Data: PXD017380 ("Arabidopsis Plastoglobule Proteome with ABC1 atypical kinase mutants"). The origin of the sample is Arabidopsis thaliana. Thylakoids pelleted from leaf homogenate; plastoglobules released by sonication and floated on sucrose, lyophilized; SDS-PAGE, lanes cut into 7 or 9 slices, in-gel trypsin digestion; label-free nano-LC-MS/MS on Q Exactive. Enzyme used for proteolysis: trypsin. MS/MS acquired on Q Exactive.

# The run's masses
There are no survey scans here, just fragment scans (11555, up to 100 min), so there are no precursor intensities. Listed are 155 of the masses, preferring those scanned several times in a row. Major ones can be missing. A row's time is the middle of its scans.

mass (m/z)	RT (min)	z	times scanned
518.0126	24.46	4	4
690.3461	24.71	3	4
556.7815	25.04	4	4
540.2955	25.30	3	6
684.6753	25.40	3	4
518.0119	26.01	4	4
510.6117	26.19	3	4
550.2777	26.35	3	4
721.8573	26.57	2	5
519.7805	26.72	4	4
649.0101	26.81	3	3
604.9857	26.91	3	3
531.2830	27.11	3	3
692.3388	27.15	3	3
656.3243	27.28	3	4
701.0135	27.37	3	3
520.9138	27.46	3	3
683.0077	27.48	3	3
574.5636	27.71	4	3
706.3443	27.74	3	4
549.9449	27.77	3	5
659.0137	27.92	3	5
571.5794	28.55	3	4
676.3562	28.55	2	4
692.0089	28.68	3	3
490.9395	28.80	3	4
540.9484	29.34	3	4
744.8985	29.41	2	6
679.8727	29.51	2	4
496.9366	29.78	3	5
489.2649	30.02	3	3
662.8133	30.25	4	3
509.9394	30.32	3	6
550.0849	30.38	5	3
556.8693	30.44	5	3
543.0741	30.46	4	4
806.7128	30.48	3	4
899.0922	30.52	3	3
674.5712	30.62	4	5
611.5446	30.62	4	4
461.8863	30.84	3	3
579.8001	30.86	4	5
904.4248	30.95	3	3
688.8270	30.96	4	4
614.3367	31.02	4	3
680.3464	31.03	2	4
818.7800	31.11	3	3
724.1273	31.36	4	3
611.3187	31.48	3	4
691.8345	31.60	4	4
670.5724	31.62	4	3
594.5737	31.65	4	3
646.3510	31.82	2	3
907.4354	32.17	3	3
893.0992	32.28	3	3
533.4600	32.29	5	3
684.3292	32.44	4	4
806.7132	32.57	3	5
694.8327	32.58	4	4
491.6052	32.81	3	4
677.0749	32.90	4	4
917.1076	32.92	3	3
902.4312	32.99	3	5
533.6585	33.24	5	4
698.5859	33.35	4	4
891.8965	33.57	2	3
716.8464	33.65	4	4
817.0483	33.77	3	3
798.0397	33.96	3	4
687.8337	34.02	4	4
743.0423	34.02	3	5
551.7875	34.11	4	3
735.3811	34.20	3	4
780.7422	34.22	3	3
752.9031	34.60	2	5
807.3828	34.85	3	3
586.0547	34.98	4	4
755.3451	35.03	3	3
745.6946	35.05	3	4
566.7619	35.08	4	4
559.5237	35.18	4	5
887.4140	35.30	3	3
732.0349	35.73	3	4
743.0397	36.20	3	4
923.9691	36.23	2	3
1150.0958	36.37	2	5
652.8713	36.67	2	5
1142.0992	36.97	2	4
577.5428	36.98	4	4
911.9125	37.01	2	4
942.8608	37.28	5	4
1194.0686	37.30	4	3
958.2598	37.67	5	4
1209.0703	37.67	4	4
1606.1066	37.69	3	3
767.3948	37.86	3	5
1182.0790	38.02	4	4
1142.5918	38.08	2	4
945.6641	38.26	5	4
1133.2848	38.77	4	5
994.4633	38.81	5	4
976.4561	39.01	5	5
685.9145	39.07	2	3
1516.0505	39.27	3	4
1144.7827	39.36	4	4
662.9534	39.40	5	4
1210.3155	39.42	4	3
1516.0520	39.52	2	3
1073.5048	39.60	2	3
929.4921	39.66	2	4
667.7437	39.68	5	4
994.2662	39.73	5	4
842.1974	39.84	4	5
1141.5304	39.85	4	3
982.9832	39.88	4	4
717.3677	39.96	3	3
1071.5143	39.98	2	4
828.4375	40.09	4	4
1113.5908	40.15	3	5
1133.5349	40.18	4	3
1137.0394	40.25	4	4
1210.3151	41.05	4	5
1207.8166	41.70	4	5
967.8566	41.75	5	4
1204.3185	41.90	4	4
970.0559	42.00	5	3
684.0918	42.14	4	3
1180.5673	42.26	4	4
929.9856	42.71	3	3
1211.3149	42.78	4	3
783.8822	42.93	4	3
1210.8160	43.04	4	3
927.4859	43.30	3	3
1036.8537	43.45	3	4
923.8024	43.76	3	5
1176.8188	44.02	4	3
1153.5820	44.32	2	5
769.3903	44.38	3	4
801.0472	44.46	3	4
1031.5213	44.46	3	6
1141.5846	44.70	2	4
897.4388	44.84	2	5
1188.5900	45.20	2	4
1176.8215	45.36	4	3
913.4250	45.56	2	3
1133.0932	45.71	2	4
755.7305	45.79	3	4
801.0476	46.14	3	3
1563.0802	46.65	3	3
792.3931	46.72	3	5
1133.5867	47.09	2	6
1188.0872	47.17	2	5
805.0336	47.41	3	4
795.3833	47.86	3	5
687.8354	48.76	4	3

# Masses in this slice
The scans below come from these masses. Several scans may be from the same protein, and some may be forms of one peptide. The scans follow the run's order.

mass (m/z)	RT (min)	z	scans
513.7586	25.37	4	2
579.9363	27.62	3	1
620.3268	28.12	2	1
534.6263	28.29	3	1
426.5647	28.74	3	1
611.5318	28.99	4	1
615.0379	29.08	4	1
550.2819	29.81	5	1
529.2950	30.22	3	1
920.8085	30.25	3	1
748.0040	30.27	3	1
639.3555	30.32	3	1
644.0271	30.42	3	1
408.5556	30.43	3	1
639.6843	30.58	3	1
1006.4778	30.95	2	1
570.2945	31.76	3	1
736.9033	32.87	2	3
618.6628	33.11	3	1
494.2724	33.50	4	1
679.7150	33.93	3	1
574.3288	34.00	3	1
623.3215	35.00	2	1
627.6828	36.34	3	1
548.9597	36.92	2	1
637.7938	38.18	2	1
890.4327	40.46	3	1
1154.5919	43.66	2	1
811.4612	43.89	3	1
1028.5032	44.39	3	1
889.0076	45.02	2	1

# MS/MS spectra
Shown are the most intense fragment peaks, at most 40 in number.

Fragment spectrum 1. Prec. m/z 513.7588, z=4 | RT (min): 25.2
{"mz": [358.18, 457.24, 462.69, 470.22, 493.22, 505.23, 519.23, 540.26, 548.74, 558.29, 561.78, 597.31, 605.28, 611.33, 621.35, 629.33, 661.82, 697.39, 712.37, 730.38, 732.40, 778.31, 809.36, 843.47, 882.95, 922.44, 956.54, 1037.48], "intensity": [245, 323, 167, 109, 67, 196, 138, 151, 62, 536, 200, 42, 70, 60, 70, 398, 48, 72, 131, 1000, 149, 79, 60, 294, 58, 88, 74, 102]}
Candidates:
- TADGDEGGKHQLITATVN[Ammonia-loss]GGK [0.40]
Source protein: Oxygen-evolving enhancer protein 2-1, chloroplastic (PSBP1, Q42029) (or a close relative), if the peptide is right
Ions assigned:
ion	m/z
y4	358.18
y5	457.24
b11++	548.74
y6	558.29
b12++	605.28
y12++	611.33
y7	629.33
b13++	661.82
y8-H2O	712.37
y8	730.38
y15++	732.40
y9	843.47
y18++	882.95
y10	956.54

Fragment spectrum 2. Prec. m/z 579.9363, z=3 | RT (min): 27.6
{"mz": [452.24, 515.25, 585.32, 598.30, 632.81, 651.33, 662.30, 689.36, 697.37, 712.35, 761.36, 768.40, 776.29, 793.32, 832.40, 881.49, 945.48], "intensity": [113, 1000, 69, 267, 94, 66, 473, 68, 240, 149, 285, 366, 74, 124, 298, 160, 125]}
Candidates:
- SYANNNELAVM[Oxidation]PQDR [0.90]
Source protein: PsbP domain-containing protein 1, chloroplastic (PPD1, O23403)
Ions assigned:
ion	m/z
y4	515.25
y5-CH4SO	598.30
y5	662.30
y6	761.36
y7-CH4SO	768.40
b7-NH3	776.29
b7	793.32
y7	832.40
y8-CH4SO	881.49
y8	945.48

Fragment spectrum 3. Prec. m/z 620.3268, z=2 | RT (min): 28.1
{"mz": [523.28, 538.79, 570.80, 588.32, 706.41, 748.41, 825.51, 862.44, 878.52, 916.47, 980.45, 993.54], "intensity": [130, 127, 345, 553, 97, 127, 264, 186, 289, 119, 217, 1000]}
Candidates:
- VM[Oxidation]DSFRVEKI [0.90]
Source protein: PsbP domain-containing protein 1, chloroplastic (PPD1, O23403)
Ions assigned:
ion	m/z
y9-CH4SO++	538.79
y9++	570.80
parent-CH4SO++	588.32
y7	878.52
b8	980.45
y8	993.54

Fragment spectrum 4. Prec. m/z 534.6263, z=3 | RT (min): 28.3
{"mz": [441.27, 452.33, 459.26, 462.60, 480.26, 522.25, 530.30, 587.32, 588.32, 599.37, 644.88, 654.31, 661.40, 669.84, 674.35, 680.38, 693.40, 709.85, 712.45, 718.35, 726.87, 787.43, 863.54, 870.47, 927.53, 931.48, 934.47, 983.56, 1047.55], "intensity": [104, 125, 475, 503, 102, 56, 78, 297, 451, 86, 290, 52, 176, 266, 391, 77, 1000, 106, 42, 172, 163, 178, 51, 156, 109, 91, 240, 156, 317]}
Candidates:
- SEPLKIM[Oxidation]ISGAPASGK [0.99]
Source protein: Adenylate kinase 2, chloroplastic (At5g47840, Q9FIJ7)
Ions assigned:
ion	m/z
internal PLKI	452.33
y5	459.26
y14+++	462.60
y6	530.30
y7	587.32
y12++	588.32
y13++	644.88
y14-CH4SO++	661.40
y8	674.35
y14++	693.40
internal PLKIM[Oxidation]I	712.45
y9	787.43
y10-CH4SO	870.47
y10	934.47
y11-CH4SO	983.56
y11	1047.55

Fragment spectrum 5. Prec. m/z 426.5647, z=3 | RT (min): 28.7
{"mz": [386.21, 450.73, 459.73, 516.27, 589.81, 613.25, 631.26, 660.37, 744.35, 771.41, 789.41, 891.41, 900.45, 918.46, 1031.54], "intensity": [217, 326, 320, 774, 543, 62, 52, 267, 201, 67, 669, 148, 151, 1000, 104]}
Candidates:
- VFLEEEKDLR [0.99]
Source protein: PsbP domain-containing protein 1, chloroplastic (PPD1, O23403)
Ions assigned:
ion	m/z
y3-NH3	386.21
y7-H2O++	450.73
y7++	459.73
y8++	516.27
y9++	589.81
y5	660.37
y6-H2O	771.41
y6	789.41
y7-H2O	900.45
y7	918.46
y8	1031.54

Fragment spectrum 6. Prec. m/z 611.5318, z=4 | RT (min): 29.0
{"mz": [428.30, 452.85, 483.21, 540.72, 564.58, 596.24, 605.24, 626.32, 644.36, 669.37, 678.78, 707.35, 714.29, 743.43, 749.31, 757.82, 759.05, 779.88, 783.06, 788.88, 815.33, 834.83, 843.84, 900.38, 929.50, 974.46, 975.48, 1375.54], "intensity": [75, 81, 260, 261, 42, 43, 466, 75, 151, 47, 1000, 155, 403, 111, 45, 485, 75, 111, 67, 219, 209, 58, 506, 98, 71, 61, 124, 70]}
Candidates:
- SKVISELGDSAFEDQC[Carbamidomethyl]GRC[Carbamidomethyl]ER [0.99]
Source protein: Beta carbonic anhydrase 1, chloroplastic (BCA1, P27140)
Ions assigned:
ion	m/z
b4	428.30
y10+++	452.85
y7++	483.21
y8++	540.72
y9-H2O++	596.24
y9++	605.24
b6	644.36
y10++	678.78
y11++	714.29
y12-NH3++	749.31
y12++	757.82
y13++	815.33
y14-H2O++	834.83
y14++	843.84
y15++	900.38
b9	929.50

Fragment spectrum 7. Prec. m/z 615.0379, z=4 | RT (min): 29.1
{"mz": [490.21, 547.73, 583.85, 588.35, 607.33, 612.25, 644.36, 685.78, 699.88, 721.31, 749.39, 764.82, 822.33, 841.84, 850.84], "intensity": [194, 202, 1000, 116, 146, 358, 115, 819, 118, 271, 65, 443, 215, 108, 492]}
Candidates:
- SKVISELGDSAFEDQC[Carbamidomethyl]GR[Methyl]C[Carbamidomethyl]ER [0.25]
- SKVISELGDSAFEDQC[Carbamidomethyl]GRC[Carbamidomethyl]E[Methyl]R [0.10]
Positional isomers that this scan does not fully resolve.
Source protein: Beta carbonic anhydrase 1, chloroplastic (BCA1, P27140), if the peptide is right
Ions assigned (first sequence):
ion	m/z
y7++	490.21
y8++	547.73
y9++	612.25
b6	644.36
y10++	685.78
y11++	721.31
y12++	764.82
y13++	822.33
y14-H2O++	841.84
y14++	850.84

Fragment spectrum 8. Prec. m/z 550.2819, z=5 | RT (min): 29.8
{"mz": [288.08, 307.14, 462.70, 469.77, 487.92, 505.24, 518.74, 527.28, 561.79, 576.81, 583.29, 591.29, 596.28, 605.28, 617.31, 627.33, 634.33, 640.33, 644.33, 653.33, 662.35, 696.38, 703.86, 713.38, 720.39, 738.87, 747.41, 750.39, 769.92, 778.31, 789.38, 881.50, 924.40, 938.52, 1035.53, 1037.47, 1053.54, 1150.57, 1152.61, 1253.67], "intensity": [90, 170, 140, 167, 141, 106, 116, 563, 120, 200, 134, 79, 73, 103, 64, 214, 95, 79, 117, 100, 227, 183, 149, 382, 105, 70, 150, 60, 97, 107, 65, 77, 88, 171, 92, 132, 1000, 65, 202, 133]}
Candidates:
- TADGDEGGKHQLITATVN[Deamidated]GGKLYIC[Carbamidomethyl]K [0.90]
Source protein: Oxygen-evolving enhancer protein 2-1, chloroplastic (PSBP1, Q42029) (or a close relative)
Ions assigned:
ion	m/z
y2	307.14
y8++	469.77
y9++	527.28
y10++	576.81
y4	583.29
b12-H2O++	596.28
b12++	605.28
y11++	627.33
y5	696.38
y13++	713.38
y20+++	720.39
b15-H2O++	738.87
y14++	769.92
b16-H2O++	789.38
y7	881.50
y8	938.52
y9	1053.54
y10	1152.61
y11	1253.67

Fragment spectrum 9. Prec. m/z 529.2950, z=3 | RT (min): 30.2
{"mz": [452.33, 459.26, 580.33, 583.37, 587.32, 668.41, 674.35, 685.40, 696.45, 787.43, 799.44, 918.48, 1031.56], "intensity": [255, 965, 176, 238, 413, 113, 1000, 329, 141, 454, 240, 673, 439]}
Compared with scan 4, this peptide measures about 15.99 Da lighter. The peaks in common include that scan's y5, y7, y8 and y9. Moved by the same mass, divided by the ion's charge: that scan's y10 to 918.48, y11 to 1031.56, y12++ to 580.33, y14++ to 685.40.
Candidates:
- SEPLKIMISGAPASGK [0.99]
Source protein: Adenylate kinase 2, chloroplastic (At5g47840, Q9FIJ7)
Ions assigned:
ion	m/z
internal PLKI	452.33
y5	459.26
y12++	580.33
internal PLKIM	583.37
y7	587.32
b6	668.41
y8	674.35
y14++	685.40
internal PLKIMI	696.45
y9	787.43
b7	799.44
y10	918.48
y11	1031.56

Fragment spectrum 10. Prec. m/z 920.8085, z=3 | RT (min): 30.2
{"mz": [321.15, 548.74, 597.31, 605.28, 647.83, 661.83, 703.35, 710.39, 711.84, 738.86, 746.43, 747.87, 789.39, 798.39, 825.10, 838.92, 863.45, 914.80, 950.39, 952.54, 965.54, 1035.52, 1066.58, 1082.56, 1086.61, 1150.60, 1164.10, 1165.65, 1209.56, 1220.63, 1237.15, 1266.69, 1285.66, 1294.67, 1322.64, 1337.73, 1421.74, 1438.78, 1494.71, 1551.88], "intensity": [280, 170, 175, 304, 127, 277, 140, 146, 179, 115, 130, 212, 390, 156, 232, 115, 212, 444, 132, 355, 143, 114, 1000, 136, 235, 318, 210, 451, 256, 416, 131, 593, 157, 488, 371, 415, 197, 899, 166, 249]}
Relative to scan 8, the neutral mass is about 13.03 Da heavier. Shared peaks include scan 8's b12++. Shifted by that mass: that scan's y9 to 1066.58, y10 to 1165.65, y11 to 1266.69.
Candidates:
- TADGDEGGKHQLITATVNGGKLYIC[Propionamide]K [0.75]
Source protein: Oxygen-evolving enhancer protein 2-1, chloroplastic (PSBP1, Q42029) (or a close relative), if the peptide is right
Ions assigned:
ion	m/z
b11++	548.74
y4	597.31
b12++	605.28
b13++	661.83
b14-H2O++	703.35
y5	710.39
b15-H2O++	738.86
b15++	747.87
b16-H2O++	789.39
b16++	798.39
y23+++	825.10
b17-H2O++	838.92
y24+++	863.45
parent-H2O+++	914.80
b10-H2O	950.39
y8	952.54
y17++	965.54
y9	1066.58
b22++	1082.56
y20++	1086.61
b23++	1164.10
y10	1165.65
b12	1209.56
b24++	1220.63
y23++	1237.15
y11	1266.69
y24-H2O++	1285.66
y24++	1294.67
b13	1322.64
y12	1337.73
y13-NH3	1421.74
y13	1438.78
b15	1494.71
y14	1551.88

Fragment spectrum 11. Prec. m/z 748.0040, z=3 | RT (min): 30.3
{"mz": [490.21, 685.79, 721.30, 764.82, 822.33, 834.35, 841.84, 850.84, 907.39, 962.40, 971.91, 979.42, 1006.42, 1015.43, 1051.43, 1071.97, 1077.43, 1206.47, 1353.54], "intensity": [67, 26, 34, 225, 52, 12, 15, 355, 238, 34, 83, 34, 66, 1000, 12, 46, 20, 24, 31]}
Candidates:
- VISELGDSAFEDQC[Carbamidomethyl]GR[Methyl]C[Carbamidomethyl]ER [0.55]
- VISELGDSAFEDQC[Carbamidomethyl]GRC[Carbamidomethyl]E[Methyl]R [0.25]
- VISELGDSAFEDQC[Carbamidomethyl]GRC[Carbamidomethyl]ER[Methyl] [0.05]
Positional isomers that this scan does not fully resolve.
Source protein: Beta carbonic anhydrase 1, chloroplastic (BCA1, P27140)
Ions assigned (first sequence):
ion	m/z
y7++	490.21
y10++	685.79
y11++	721.30
y12++	764.82
y13++	822.33
y6-NH3	834.35
y14-H2O++	841.84
y14++	850.84
y15++	907.39
y7-NH3	962.40
y16++	971.91
y7	979.42
y17-H2O++	1006.42
y17++	1015.43
y18++	1071.97
y8-NH3	1077.43
y9-NH3	1206.47
y10-NH3	1353.54

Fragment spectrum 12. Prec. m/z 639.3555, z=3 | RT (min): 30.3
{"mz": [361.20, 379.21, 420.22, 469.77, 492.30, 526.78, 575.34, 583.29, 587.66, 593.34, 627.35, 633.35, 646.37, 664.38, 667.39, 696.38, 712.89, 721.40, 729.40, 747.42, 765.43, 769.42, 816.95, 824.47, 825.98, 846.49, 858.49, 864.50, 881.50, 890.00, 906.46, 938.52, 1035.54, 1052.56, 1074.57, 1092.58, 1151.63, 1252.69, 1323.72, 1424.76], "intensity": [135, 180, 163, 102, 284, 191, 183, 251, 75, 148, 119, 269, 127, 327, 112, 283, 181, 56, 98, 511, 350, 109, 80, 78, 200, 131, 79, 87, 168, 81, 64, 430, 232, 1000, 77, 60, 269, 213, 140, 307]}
Compared with scan 8, the neutral mass is about 831.33 Da lighter. Recurring here: scan 8's y4, y5, y7 and y8.
Candidates:
- HQLITATVNGGKLYIC[Carbamidomethyl]K [0.99]
Source protein: Oxygen-evolving enhancer protein 2-1, chloroplastic (PSBP1, Q42029) (or a close relative)
Ions assigned:
ion	m/z
b3-H2O	361.20
b3	379.21
y3	420.22
b4	492.30
y9++	526.78
b5-H2O	575.34
y4	583.29
b5	593.34
parent-H2O+++	633.35
b6-H2O	646.37
b6	664.38
b13++	667.39
y5	696.38
y13++	712.89
b7-H2O	747.42
b7	765.43
y14++	769.42
y15-H2O++	816.95
y6	824.47
y15++	825.98
b8-H2O	846.49
b8	864.50
y7	881.50
y16++	890.00
y8	938.52
y9	1052.56
b11-H2O	1074.57
b11	1092.58
y10	1151.63
y11	1252.69
y12	1323.72
y13	1424.76

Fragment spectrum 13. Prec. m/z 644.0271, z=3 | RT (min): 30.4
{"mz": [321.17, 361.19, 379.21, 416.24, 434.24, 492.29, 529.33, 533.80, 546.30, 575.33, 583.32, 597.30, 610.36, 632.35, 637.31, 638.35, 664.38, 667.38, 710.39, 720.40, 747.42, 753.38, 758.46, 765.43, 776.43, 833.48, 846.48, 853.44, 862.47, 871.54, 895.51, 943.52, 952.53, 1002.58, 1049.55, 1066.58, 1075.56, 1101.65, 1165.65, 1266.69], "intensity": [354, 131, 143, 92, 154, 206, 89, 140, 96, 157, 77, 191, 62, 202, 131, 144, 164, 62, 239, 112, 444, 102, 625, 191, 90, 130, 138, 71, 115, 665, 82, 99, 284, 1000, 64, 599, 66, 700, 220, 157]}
Compared with scan 12, the neutral mass is about 14.01 Da heavier. Shared peaks include scan 12's b3, b4, b6, b7 and b13++. Moved by the same mass: scan 12's y3 to 434.24, y4 to 597.30, y5 to 710.39, y7 to 895.51, y8 to 952.53.
Candidates:
- HQLITATVNGGKLYIC[Propionamide]K [0.75]
Source protein: Oxygen-evolving enhancer protein 2-1, chloroplastic (PSBP1, Q42029) (or a close relative), if the peptide is right
Ions assigned:
ion	m/z
b3	379.21
y3	434.24
b4	492.29
y9++	533.80
b5-H2O	575.33
y10++	583.32
y4	597.30
parent-NH3+++	638.35
b6	664.38
b13++	667.38
y5	710.39
b7-H2O	747.42
b7	765.43
y14++	776.43
b8-H2O	846.48
y7	895.51
y8	952.53
y9-NH3	1049.55
y9	1066.58
b11-NH3	1075.56
y10	1165.65
y11	1266.69

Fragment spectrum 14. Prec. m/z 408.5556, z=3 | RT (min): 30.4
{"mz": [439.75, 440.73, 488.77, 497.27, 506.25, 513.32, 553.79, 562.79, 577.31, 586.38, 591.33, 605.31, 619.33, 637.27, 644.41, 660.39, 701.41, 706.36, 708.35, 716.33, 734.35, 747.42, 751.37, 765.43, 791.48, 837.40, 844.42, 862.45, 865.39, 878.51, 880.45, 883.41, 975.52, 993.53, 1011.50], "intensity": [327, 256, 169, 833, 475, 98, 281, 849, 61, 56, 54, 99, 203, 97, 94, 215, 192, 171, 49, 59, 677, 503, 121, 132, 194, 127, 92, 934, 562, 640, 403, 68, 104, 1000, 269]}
Compared with scan 3, the neutral mass is about 15.99 Da lighter. Shared peaks include scan 3's y7 and y8. Moved by the same mass, divided by the ion's charge: scan 3's y9++ to 562.79.
Candidates:
- VMDSFRVEKI [0.99]
Source protein: PsbP domain-containing protein 1, chloroplastic (PPD1, O23403)
Ions assigned:
ion	m/z
y7++	439.75
y8++	497.27
y9-H2O++	553.79
y9++	562.79
y5	644.41
y6	791.48
y7	878.51
y8-H2O	975.52
y8	993.53

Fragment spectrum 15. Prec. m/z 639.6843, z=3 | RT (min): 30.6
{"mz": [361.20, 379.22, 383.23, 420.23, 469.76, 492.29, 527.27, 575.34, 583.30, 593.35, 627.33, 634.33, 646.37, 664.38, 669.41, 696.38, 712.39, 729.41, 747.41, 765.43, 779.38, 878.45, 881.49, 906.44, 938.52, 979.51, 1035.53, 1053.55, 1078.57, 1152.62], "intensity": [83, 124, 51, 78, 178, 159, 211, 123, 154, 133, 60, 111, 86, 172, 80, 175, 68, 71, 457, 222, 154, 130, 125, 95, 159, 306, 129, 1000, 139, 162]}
Compared with scan 12, the neutral mass is about 0.99 Da heavier. Recurring here: scan 12's b5, b6, b7, y3, y4, y5, y7 and y8. Shifted by that mass, divided by the ion's charge: that scan's y9 to 1053.55, y9++ to 527.27, y10 to 1152.62.
Candidates:
- HQLITATVN[Deamidated]GGKLYIC[Carbamidomethyl]K [0.99]
Source protein: Oxygen-evolving enhancer protein 2-1, chloroplastic (PSBP1, Q42029) (or a close relative)
Ions assigned:
ion	m/z
b3-H2O	361.20
b3	379.22
y3	420.23
y8++	469.76
b4	492.29
y9++	527.27
b5-H2O	575.34
y4	583.30
b5	593.35
y11++	627.33
b6-H2O	646.37
b6	664.38
y5	696.38
b7-H2O	747.41
b7	765.43
y7	881.49
y8	938.52
b9	979.51
y9	1053.55
y10	1152.62

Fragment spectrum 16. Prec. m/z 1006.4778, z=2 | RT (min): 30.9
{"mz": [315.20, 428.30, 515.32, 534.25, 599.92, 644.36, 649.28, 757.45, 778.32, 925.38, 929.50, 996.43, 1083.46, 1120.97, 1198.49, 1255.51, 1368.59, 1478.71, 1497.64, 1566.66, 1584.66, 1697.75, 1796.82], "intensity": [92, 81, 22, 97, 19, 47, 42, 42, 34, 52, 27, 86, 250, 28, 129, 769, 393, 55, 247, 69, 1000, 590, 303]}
Candidates:
- SKVISELGDSAFEDQC[Carbamidomethyl]GR[Methyl] [0.85]
Source protein: Beta carbonic anhydrase 1, chloroplastic (BCA1, P27140)
Ions assigned:
ion	m/z
b3	315.20
b5	515.32
y4	534.25
b6	644.36
y5	649.28
b7	757.45
y6	778.32
y7	925.38
b9	929.50
y8	996.43
y9	1083.46
y10	1198.49
y11	1255.51
y12	1368.59
b14	1478.71
y13	1497.64
y14-H2O	1566.66
y14	1584.66
y15	1697.75
y16	1796.82

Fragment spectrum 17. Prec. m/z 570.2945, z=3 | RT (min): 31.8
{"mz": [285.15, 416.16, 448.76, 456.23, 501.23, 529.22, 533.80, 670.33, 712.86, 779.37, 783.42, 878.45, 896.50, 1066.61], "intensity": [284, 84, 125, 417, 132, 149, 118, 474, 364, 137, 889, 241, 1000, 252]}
Candidates:
- NGIGDADGIIIVDHGSR [0.90]
Source protein: Sirohydrochlorin ferrochelatase, chloroplastic (SIRB, Q84JH7)
Ions assigned:
ion	m/z
y8++	448.76
y4	456.23
y10++	533.80
y6	670.33
y14++	712.86
y7	783.42
y8	896.50
y10	1066.61

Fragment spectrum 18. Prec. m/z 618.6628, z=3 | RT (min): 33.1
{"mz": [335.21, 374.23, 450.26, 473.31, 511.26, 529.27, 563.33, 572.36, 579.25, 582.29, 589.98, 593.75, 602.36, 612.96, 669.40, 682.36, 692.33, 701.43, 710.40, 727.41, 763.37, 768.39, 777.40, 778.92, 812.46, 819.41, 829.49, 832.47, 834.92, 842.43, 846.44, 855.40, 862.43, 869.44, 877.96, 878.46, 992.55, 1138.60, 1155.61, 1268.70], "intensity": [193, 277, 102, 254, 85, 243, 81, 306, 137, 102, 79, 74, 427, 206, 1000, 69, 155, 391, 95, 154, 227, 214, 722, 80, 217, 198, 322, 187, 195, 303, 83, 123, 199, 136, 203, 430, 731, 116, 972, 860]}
Candidates:
- VADDGKLYYQVEVNIK [0.99]
Source protein: PsbP domain-containing protein 1, chloroplastic (PPD1, O23403)
Ions assigned:
ion	m/z
y4	473.31
y5	602.36
b7-NH3	682.36
y6	701.43
y12++	727.41
y7-NH3	812.46
y7	829.49
y14++	842.43
b8	862.43
y15-NH3++	869.44
y15++	877.96
y8	992.55
y9-NH3	1138.60
y9	1155.61
y10	1268.70

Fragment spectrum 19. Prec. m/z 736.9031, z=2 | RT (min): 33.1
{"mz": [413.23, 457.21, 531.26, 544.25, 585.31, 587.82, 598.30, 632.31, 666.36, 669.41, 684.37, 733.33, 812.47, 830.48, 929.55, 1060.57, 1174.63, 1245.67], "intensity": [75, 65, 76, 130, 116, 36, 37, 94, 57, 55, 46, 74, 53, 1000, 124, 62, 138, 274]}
Candidates:
- NIANMVPPFDKVK [0.90]
Source protein: Beta carbonic anhydrase 1, chloroplastic (BCA1, P27140) (or a close relative)
Ions assigned:
ion	m/z
internal PPFD	457.21
b5	544.25
internal PPFDK	585.31
y10++	587.82
y7-H2O	812.47
y7	830.48
y8	929.55
y10	1174.63
y11	1245.67

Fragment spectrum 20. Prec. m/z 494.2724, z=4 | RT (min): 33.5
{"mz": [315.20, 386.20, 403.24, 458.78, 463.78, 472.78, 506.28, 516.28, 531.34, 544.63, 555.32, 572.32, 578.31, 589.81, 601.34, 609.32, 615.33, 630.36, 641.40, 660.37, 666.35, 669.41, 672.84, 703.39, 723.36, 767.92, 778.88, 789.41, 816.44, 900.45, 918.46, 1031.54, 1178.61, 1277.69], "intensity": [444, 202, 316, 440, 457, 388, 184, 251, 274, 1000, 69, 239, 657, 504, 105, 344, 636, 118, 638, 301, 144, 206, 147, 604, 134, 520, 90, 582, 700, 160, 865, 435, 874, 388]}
Relative to scan 5, this peptide measures about 696.39 Da heavier. Recurring here: that scan's y5, y6, y7, y8, y8++ and y9++.
Candidates:
- LQTPEKVFLEEEKDLR [0.99]
Source protein: PsbP domain-containing protein 1, chloroplastic (PPD1, O23403)
Ions assigned:
ion	m/z
a3	315.20
y3-NH3	386.20
y3	403.24
y8++	516.28
y4	531.34
y13+++	544.63
y14+++	578.31
y9++	589.81
internal PEKVF	601.34
y5	660.37
y11++	703.39
y12++	767.92
y6	789.41
y13++	816.44
y7-H2O	900.45
y7	918.46
y8	1031.54
y9	1178.61
y10	1277.69

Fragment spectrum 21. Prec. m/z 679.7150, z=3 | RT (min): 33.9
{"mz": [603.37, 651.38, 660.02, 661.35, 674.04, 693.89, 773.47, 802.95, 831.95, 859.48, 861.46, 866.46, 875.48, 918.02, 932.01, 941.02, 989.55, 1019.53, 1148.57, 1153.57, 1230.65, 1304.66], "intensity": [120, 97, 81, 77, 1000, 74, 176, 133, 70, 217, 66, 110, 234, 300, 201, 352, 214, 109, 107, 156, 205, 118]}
Candidates:
- RYLAVLGVENDRLYSIR [0.99]
Source protein: PsbP domain-containing protein 1, chloroplastic (PPD1, O23403)
Ions assigned:
ion	m/z
b5	603.37
y5	651.38
y11++	661.35
parent-NH3+++	674.04
b12++	693.89
b7	773.47
y14++	802.95
b14++	831.95
y15++	859.48
b15-H2O++	866.46
b15++	875.48
b16++	932.01
y16++	941.02
y8-NH3	1019.53
y9-NH3	1148.57
b11	1230.65
y11-NH3	1304.66

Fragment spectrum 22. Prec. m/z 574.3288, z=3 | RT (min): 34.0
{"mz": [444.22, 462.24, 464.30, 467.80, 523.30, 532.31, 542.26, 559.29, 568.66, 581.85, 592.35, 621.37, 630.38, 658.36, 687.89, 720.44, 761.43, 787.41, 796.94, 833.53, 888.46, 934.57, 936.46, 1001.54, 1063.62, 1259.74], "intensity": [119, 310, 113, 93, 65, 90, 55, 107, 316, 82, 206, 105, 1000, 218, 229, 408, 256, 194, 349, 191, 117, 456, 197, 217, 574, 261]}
Candidates:
- KAFDPVETIKQGFIK [0.99]
Source protein: Beta carbonic anhydrase 1, chloroplastic (BCA1, P27140)
Ions assigned:
ion	m/z
b4-H2O	444.22
b4	462.24
y4	464.30
y8++	467.80
y9++	532.31
b5-NH3	542.26
b5	559.29
parent-NH3+++	568.66
y10++	581.85
y5	592.35
y11-H2O++	621.37
y11++	630.38
b6	658.36
y12++	687.89
y6	720.44
y13++	761.43
b7	787.41
y14++	796.94
y7	833.53
b8	888.46
y8	934.57
b9	1001.54
y9	1063.62
y11	1259.74

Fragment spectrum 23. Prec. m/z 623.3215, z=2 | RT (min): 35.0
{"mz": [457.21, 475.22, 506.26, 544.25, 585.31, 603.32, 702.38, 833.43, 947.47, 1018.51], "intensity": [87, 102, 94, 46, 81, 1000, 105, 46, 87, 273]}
Against scan 19, this peptide measures about 227.16 Da lighter. Recurring here: scan 19's b5. Shifted by that mass: that scan's y7 to 603.32 (y5 here), y8 to 702.38 (y6 here), y10 to 947.47 (y8 here), y11 to 1018.51 (y9 here).
Candidates:
- NIANMVPPFDK [0.99]
Source protein: Beta carbonic anhydrase 1, chloroplastic (BCA1, P27140) (or a close relative)
Ions assigned:
ion	m/z
y4	506.26
b5	544.25
y5-H2O	585.31
y5	603.32
y6	702.38
y7	833.43
y8	947.47
y9	1018.51

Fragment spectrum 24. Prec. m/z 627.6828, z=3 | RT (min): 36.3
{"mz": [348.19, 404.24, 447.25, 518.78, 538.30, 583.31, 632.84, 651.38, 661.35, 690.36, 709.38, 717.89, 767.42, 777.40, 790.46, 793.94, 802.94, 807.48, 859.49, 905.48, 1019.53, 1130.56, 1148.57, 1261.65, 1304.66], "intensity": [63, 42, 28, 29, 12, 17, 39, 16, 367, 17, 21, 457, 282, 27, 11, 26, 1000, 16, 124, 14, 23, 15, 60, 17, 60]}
Relative to scan 21, the neutral mass is about 156.10 Da lighter. The peaks in common include that scan's y5, y11++, y14++ and y15++.
Candidates:
- YLAVLGVENDRLYSIR [0.99]
Source protein: PsbP domain-containing protein 1, chloroplastic (PPD1, O23403)
Ions assigned:
ion	m/z
b3	348.19
y6++	404.24
b4	447.25
y8++	518.78
y4	538.30
y9++	583.31
y10++	632.84
y5	651.38
y11++	661.35
y12-NH3++	709.38
y12++	717.89
y13++	767.42
y6-NH3	790.46
y14-H2O++	793.94
y14++	802.94
y6	807.48
y15++	859.49
y7-NH3	905.48
y8-NH3	1019.53
y9-NH3	1148.57
y11-NH3	1304.66

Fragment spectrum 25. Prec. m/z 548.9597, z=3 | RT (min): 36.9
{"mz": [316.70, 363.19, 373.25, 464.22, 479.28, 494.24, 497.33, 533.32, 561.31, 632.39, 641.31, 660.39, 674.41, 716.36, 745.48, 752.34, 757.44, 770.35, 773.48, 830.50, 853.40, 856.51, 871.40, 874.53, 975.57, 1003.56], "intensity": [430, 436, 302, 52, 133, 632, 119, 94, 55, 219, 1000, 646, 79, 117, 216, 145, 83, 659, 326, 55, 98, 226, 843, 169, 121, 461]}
Candidates:
- VLRQYLTEFMSTR via the M+1 peak [0.99]
Source protein: PsbP domain-containing protein 1, chloroplastic (PPD1, O23403)
Ions assigned:
ion	m/z
y3	363.19
y4	494.24
b4	497.33
internal LRQY	561.31
a5	632.39
y5	641.31
b5	660.39
y11++	716.36
y6-H2O	752.34
y6	770.35
b6	773.48
y7-H2O	853.40
b7-H2O	856.51
y7	871.40
b7	874.53
a8	975.57
b8	1003.56

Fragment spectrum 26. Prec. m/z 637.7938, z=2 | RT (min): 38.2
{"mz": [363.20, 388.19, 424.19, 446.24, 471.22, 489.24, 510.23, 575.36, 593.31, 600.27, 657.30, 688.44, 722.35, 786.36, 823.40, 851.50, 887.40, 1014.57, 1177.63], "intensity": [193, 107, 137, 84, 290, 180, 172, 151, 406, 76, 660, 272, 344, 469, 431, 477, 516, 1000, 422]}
Candidates:
- [Gln->pyro-Glu]-QYLTEFM[Oxidation]STR [0.99]
Source protein: PsbP domain-containing protein 1, chloroplastic (PPD1, O23403)
Ions assigned:
ion	m/z
y3	363.20
b3	388.19
y4-CH4SO	446.24
b4-H2O	471.22
b4	489.24
y4	510.23
y5-CH4SO	593.31
b5-H2O	600.27
y5	657.30
y6-CH4SO	722.35
y6	786.36
y7-CH4SO	823.40
y7	887.40

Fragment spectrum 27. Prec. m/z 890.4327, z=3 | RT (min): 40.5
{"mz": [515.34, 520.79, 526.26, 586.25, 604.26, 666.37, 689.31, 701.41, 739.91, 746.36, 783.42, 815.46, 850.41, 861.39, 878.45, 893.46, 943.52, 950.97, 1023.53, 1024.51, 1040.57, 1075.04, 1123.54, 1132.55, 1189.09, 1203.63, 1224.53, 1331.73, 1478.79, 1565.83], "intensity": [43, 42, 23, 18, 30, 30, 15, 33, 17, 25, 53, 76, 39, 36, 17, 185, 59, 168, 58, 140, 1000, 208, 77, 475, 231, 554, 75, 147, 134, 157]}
Candidates:
- EYIDTFDGYSFKYPQNWIQVR [0.99]
Source protein: PsbP domain-containing protein 1, chloroplastic (PPD1, O23403)
Ions assigned:
ion	m/z
y8++	520.79
b5-H2O	604.26
y10++	666.37
y5	701.41
y11++	739.91
y12++	783.42
y6	815.46
y14++	893.46
y7	943.52
y15++	950.97
y8-NH3	1023.53
y16++	1024.51
y8	1040.57
y17++	1075.04
y18-H2O++	1123.54
y18++	1132.55
y19++	1189.09
y9	1203.63
y10	1331.73
y11	1478.79
y12	1565.83

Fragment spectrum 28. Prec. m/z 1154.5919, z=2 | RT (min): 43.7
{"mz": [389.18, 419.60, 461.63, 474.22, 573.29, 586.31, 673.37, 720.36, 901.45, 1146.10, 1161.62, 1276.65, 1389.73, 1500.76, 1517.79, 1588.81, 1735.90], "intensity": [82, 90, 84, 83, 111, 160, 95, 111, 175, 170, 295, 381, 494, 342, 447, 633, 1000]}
Candidates:
- SKEEVFAQIDSSLSELLQER [0.90]
Source protein: Adenylate kinase 2, chloroplastic (At5g47840, Q9FIJ7)
Ions assigned:
ion	m/z
b4	474.22
b5	573.29
b6	720.36
b8-H2O	901.45
y10	1161.62
y11	1276.65
y12	1389.73
y13-NH3	1500.76
y13	1517.79
y14	1588.81
y15	1735.90

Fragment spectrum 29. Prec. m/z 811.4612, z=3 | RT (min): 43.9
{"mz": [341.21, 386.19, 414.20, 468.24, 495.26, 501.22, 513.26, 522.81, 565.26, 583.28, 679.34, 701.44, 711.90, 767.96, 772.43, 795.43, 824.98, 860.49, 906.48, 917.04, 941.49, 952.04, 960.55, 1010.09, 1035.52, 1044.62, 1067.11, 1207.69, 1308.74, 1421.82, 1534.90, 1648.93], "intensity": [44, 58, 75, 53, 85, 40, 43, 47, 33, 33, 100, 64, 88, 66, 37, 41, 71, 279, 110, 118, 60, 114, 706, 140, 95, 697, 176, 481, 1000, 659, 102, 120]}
Candidates:
- EAVNVSLANLLTYPFVREGLVK [0.99]
Source protein: Beta carbonic anhydrase 1, chloroplastic (BCA1, P27140)
Ions assigned:
ion	m/z
b4	414.20
b5-H2O	495.26
b5	513.26
y9++	522.81
b6-NH3	583.28
y6	701.44
y13++	767.96
y14++	824.98
y15++	860.49
y16++	917.04
y17-NH3++	952.04
y17++	960.55
y18++	1010.09
y9	1044.62
y19++	1067.11
y10	1207.69
y11	1308.74
y12	1421.82
y13	1534.90
y14	1648.93

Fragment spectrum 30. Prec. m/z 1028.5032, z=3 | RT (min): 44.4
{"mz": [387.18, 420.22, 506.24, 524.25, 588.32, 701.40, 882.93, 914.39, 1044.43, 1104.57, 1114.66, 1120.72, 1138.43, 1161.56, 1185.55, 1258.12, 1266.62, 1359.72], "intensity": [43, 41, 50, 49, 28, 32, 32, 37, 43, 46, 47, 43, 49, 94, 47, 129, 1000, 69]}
Candidates:
- GLM[Oxidation]SFPLDGNNSTDFIEDWVKIC[Carbamidomethyl]LPAK [0.60]
Source protein: Beta carbonic anhydrase 1, chloroplastic (BCA1, P27140) (or a close relative), if the peptide is right
Ions assigned:
ion	m/z
b4-H2O	387.18
y5	588.32
y6	701.40
y9	1114.66
y20++	1161.56
y22-NH3++	1258.12
y22++	1266.62

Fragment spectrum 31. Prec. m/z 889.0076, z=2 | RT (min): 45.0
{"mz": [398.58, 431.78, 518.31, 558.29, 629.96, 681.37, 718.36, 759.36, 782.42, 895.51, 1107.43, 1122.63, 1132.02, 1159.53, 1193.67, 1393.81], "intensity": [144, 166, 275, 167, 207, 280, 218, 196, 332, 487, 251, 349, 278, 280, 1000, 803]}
Candidates:
- AVNVSLANLLTYPFVR [0.90]
Source protein: Beta carbonic anhydrase 1, chloroplastic (BCA1, P27140) (or a close relative)
Ions assigned:
ion	m/z
y4	518.31
y5	681.37
y6	782.42
y7	895.51
y9	1122.63
y10	1193.67
y12	1393.81

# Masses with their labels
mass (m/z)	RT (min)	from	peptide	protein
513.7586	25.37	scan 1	TADGDEGGKHQLITATVN[Ammonia-loss]GGK (only a guess)	PSBP1 (or a close relative), if the peptide is right
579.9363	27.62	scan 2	SYANNNELAVM[Oxidation]PQDR	PPD1
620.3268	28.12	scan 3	VM[Oxidation]DSFRVEKI	PPD1
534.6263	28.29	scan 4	SEPLKIM[Oxidation]ISGAPASGK	At5g47840
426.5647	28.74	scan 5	VFLEEEKDLR	PPD1
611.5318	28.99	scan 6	SKVISELGDSAFEDQC[Carbamidomethyl]GRC[Carbamidomethyl]ER	BCA1
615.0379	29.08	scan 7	SKVISELGDSAFEDQC[Carbamidomethyl]GR[Methyl]C[Carbamidomethyl]ER (only a guess)	BCA1, if the peptide is right
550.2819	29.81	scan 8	TADGDEGGKHQLITATVN[Deamidated]GGKLYIC[Carbamidomethyl]K	PSBP1 (or a close relative)
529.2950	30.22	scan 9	SEPLKIMISGAPASGK	At5g47840
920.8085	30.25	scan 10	TADGDEGGKHQLITATVNGGKLYIC[Propionamide]K (uncertain)	PSBP1 (or a close relative), if the peptide is right
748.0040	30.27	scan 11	VISELGDSAFEDQC[Carbamidomethyl]GR[Methyl]C[Carbamidomethyl]ER (site uncertain)	BCA1
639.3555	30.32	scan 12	HQLITATVNGGKLYIC[Carbamidomethyl]K	PSBP1 (or a close relative)
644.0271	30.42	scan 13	HQLITATVNGGKLYIC[Propionamide]K (uncertain)	PSBP1 (or a close relative), if the peptide is right
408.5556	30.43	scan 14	VMDSFRVEKI	PPD1
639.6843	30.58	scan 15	HQLITATVN[Deamidated]GGKLYIC[Carbamidomethyl]K	PSBP1 (or a close relative)
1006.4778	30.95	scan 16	SKVISELGDSAFEDQC[Carbamidomethyl]GR[Methyl]	BCA1
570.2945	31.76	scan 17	NGIGDADGIIIVDHGSR	SIRB
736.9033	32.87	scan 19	NIANMVPPFDKVK	BCA1 (or a close relative)
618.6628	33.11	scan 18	VADDGKLYYQVEVNIK	PPD1
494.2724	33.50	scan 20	LQTPEKVFLEEEKDLR	PPD1
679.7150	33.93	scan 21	RYLAVLGVENDRLYSIR	PPD1
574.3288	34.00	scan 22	KAFDPVETIKQGFIK	BCA1
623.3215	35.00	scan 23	NIANMVPPFDK	BCA1 (or a close relative)
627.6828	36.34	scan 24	YLAVLGVENDRLYSIR	PPD1
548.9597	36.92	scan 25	VLRQYLTEFMSTR via the M+1 peak	PPD1
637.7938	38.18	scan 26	[Gln->pyro-Glu]-QYLTEFM[Oxidation]STR	PPD1
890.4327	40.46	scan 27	EYIDTFDGYSFKYPQNWIQVR	PPD1
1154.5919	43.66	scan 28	SKEEVFAQIDSSLSELLQER	At5g47840
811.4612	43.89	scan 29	EAVNVSLANLLTYPFVREGLVK	BCA1
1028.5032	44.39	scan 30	GLM[Oxidation]SFPLDGNNSTDFIEDWVKIC[Carbamidomethyl]LPAK (uncertain)	BCA1 (or a close relative), if the peptide is right
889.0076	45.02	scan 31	AVNVSLANLLTYPFVR	BCA1 (or a close relative)

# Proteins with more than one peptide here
- Scans 2, 3, 5, 14, 18, 20, 21, 24, 25, 26 and 27: 10 peptides of PsbP domain-containing protein 1, chloroplastic (PPD1, O23403). These scans cover residues 111-131, 177-189, 205-235, 244-276 and 278-287 of its 287 residues.
- Scans 4, 9 and 28: 2 peptides of Adenylate kinase 2, chloroplastic (At5g47840, Q9FIJ7). These scans cover residues 62-77 and 255-274 of its 283 residues.
- Scans 6, 11, 16, 19, 22, 23, 29 and 31: 8 peptides of Beta carbonic anhydrase 1, chloroplastic (BCA1, P27140). These scans cover residues 124-138, 190-202 and 262-304 of its 347 residues. 3 of the peptides could also come from a close relative. Scans 7 and 30 may belong here too.
- Scans 8, 12 and 15: 2 peptides of Oxygen-evolving enhancer protein 2-1, chloroplastic (PSBP1, Q42029). These scans cover residues 212-237 of its 263 residues. Each could also come from a close relative. Scans 1, 10 and 13 may belong here too.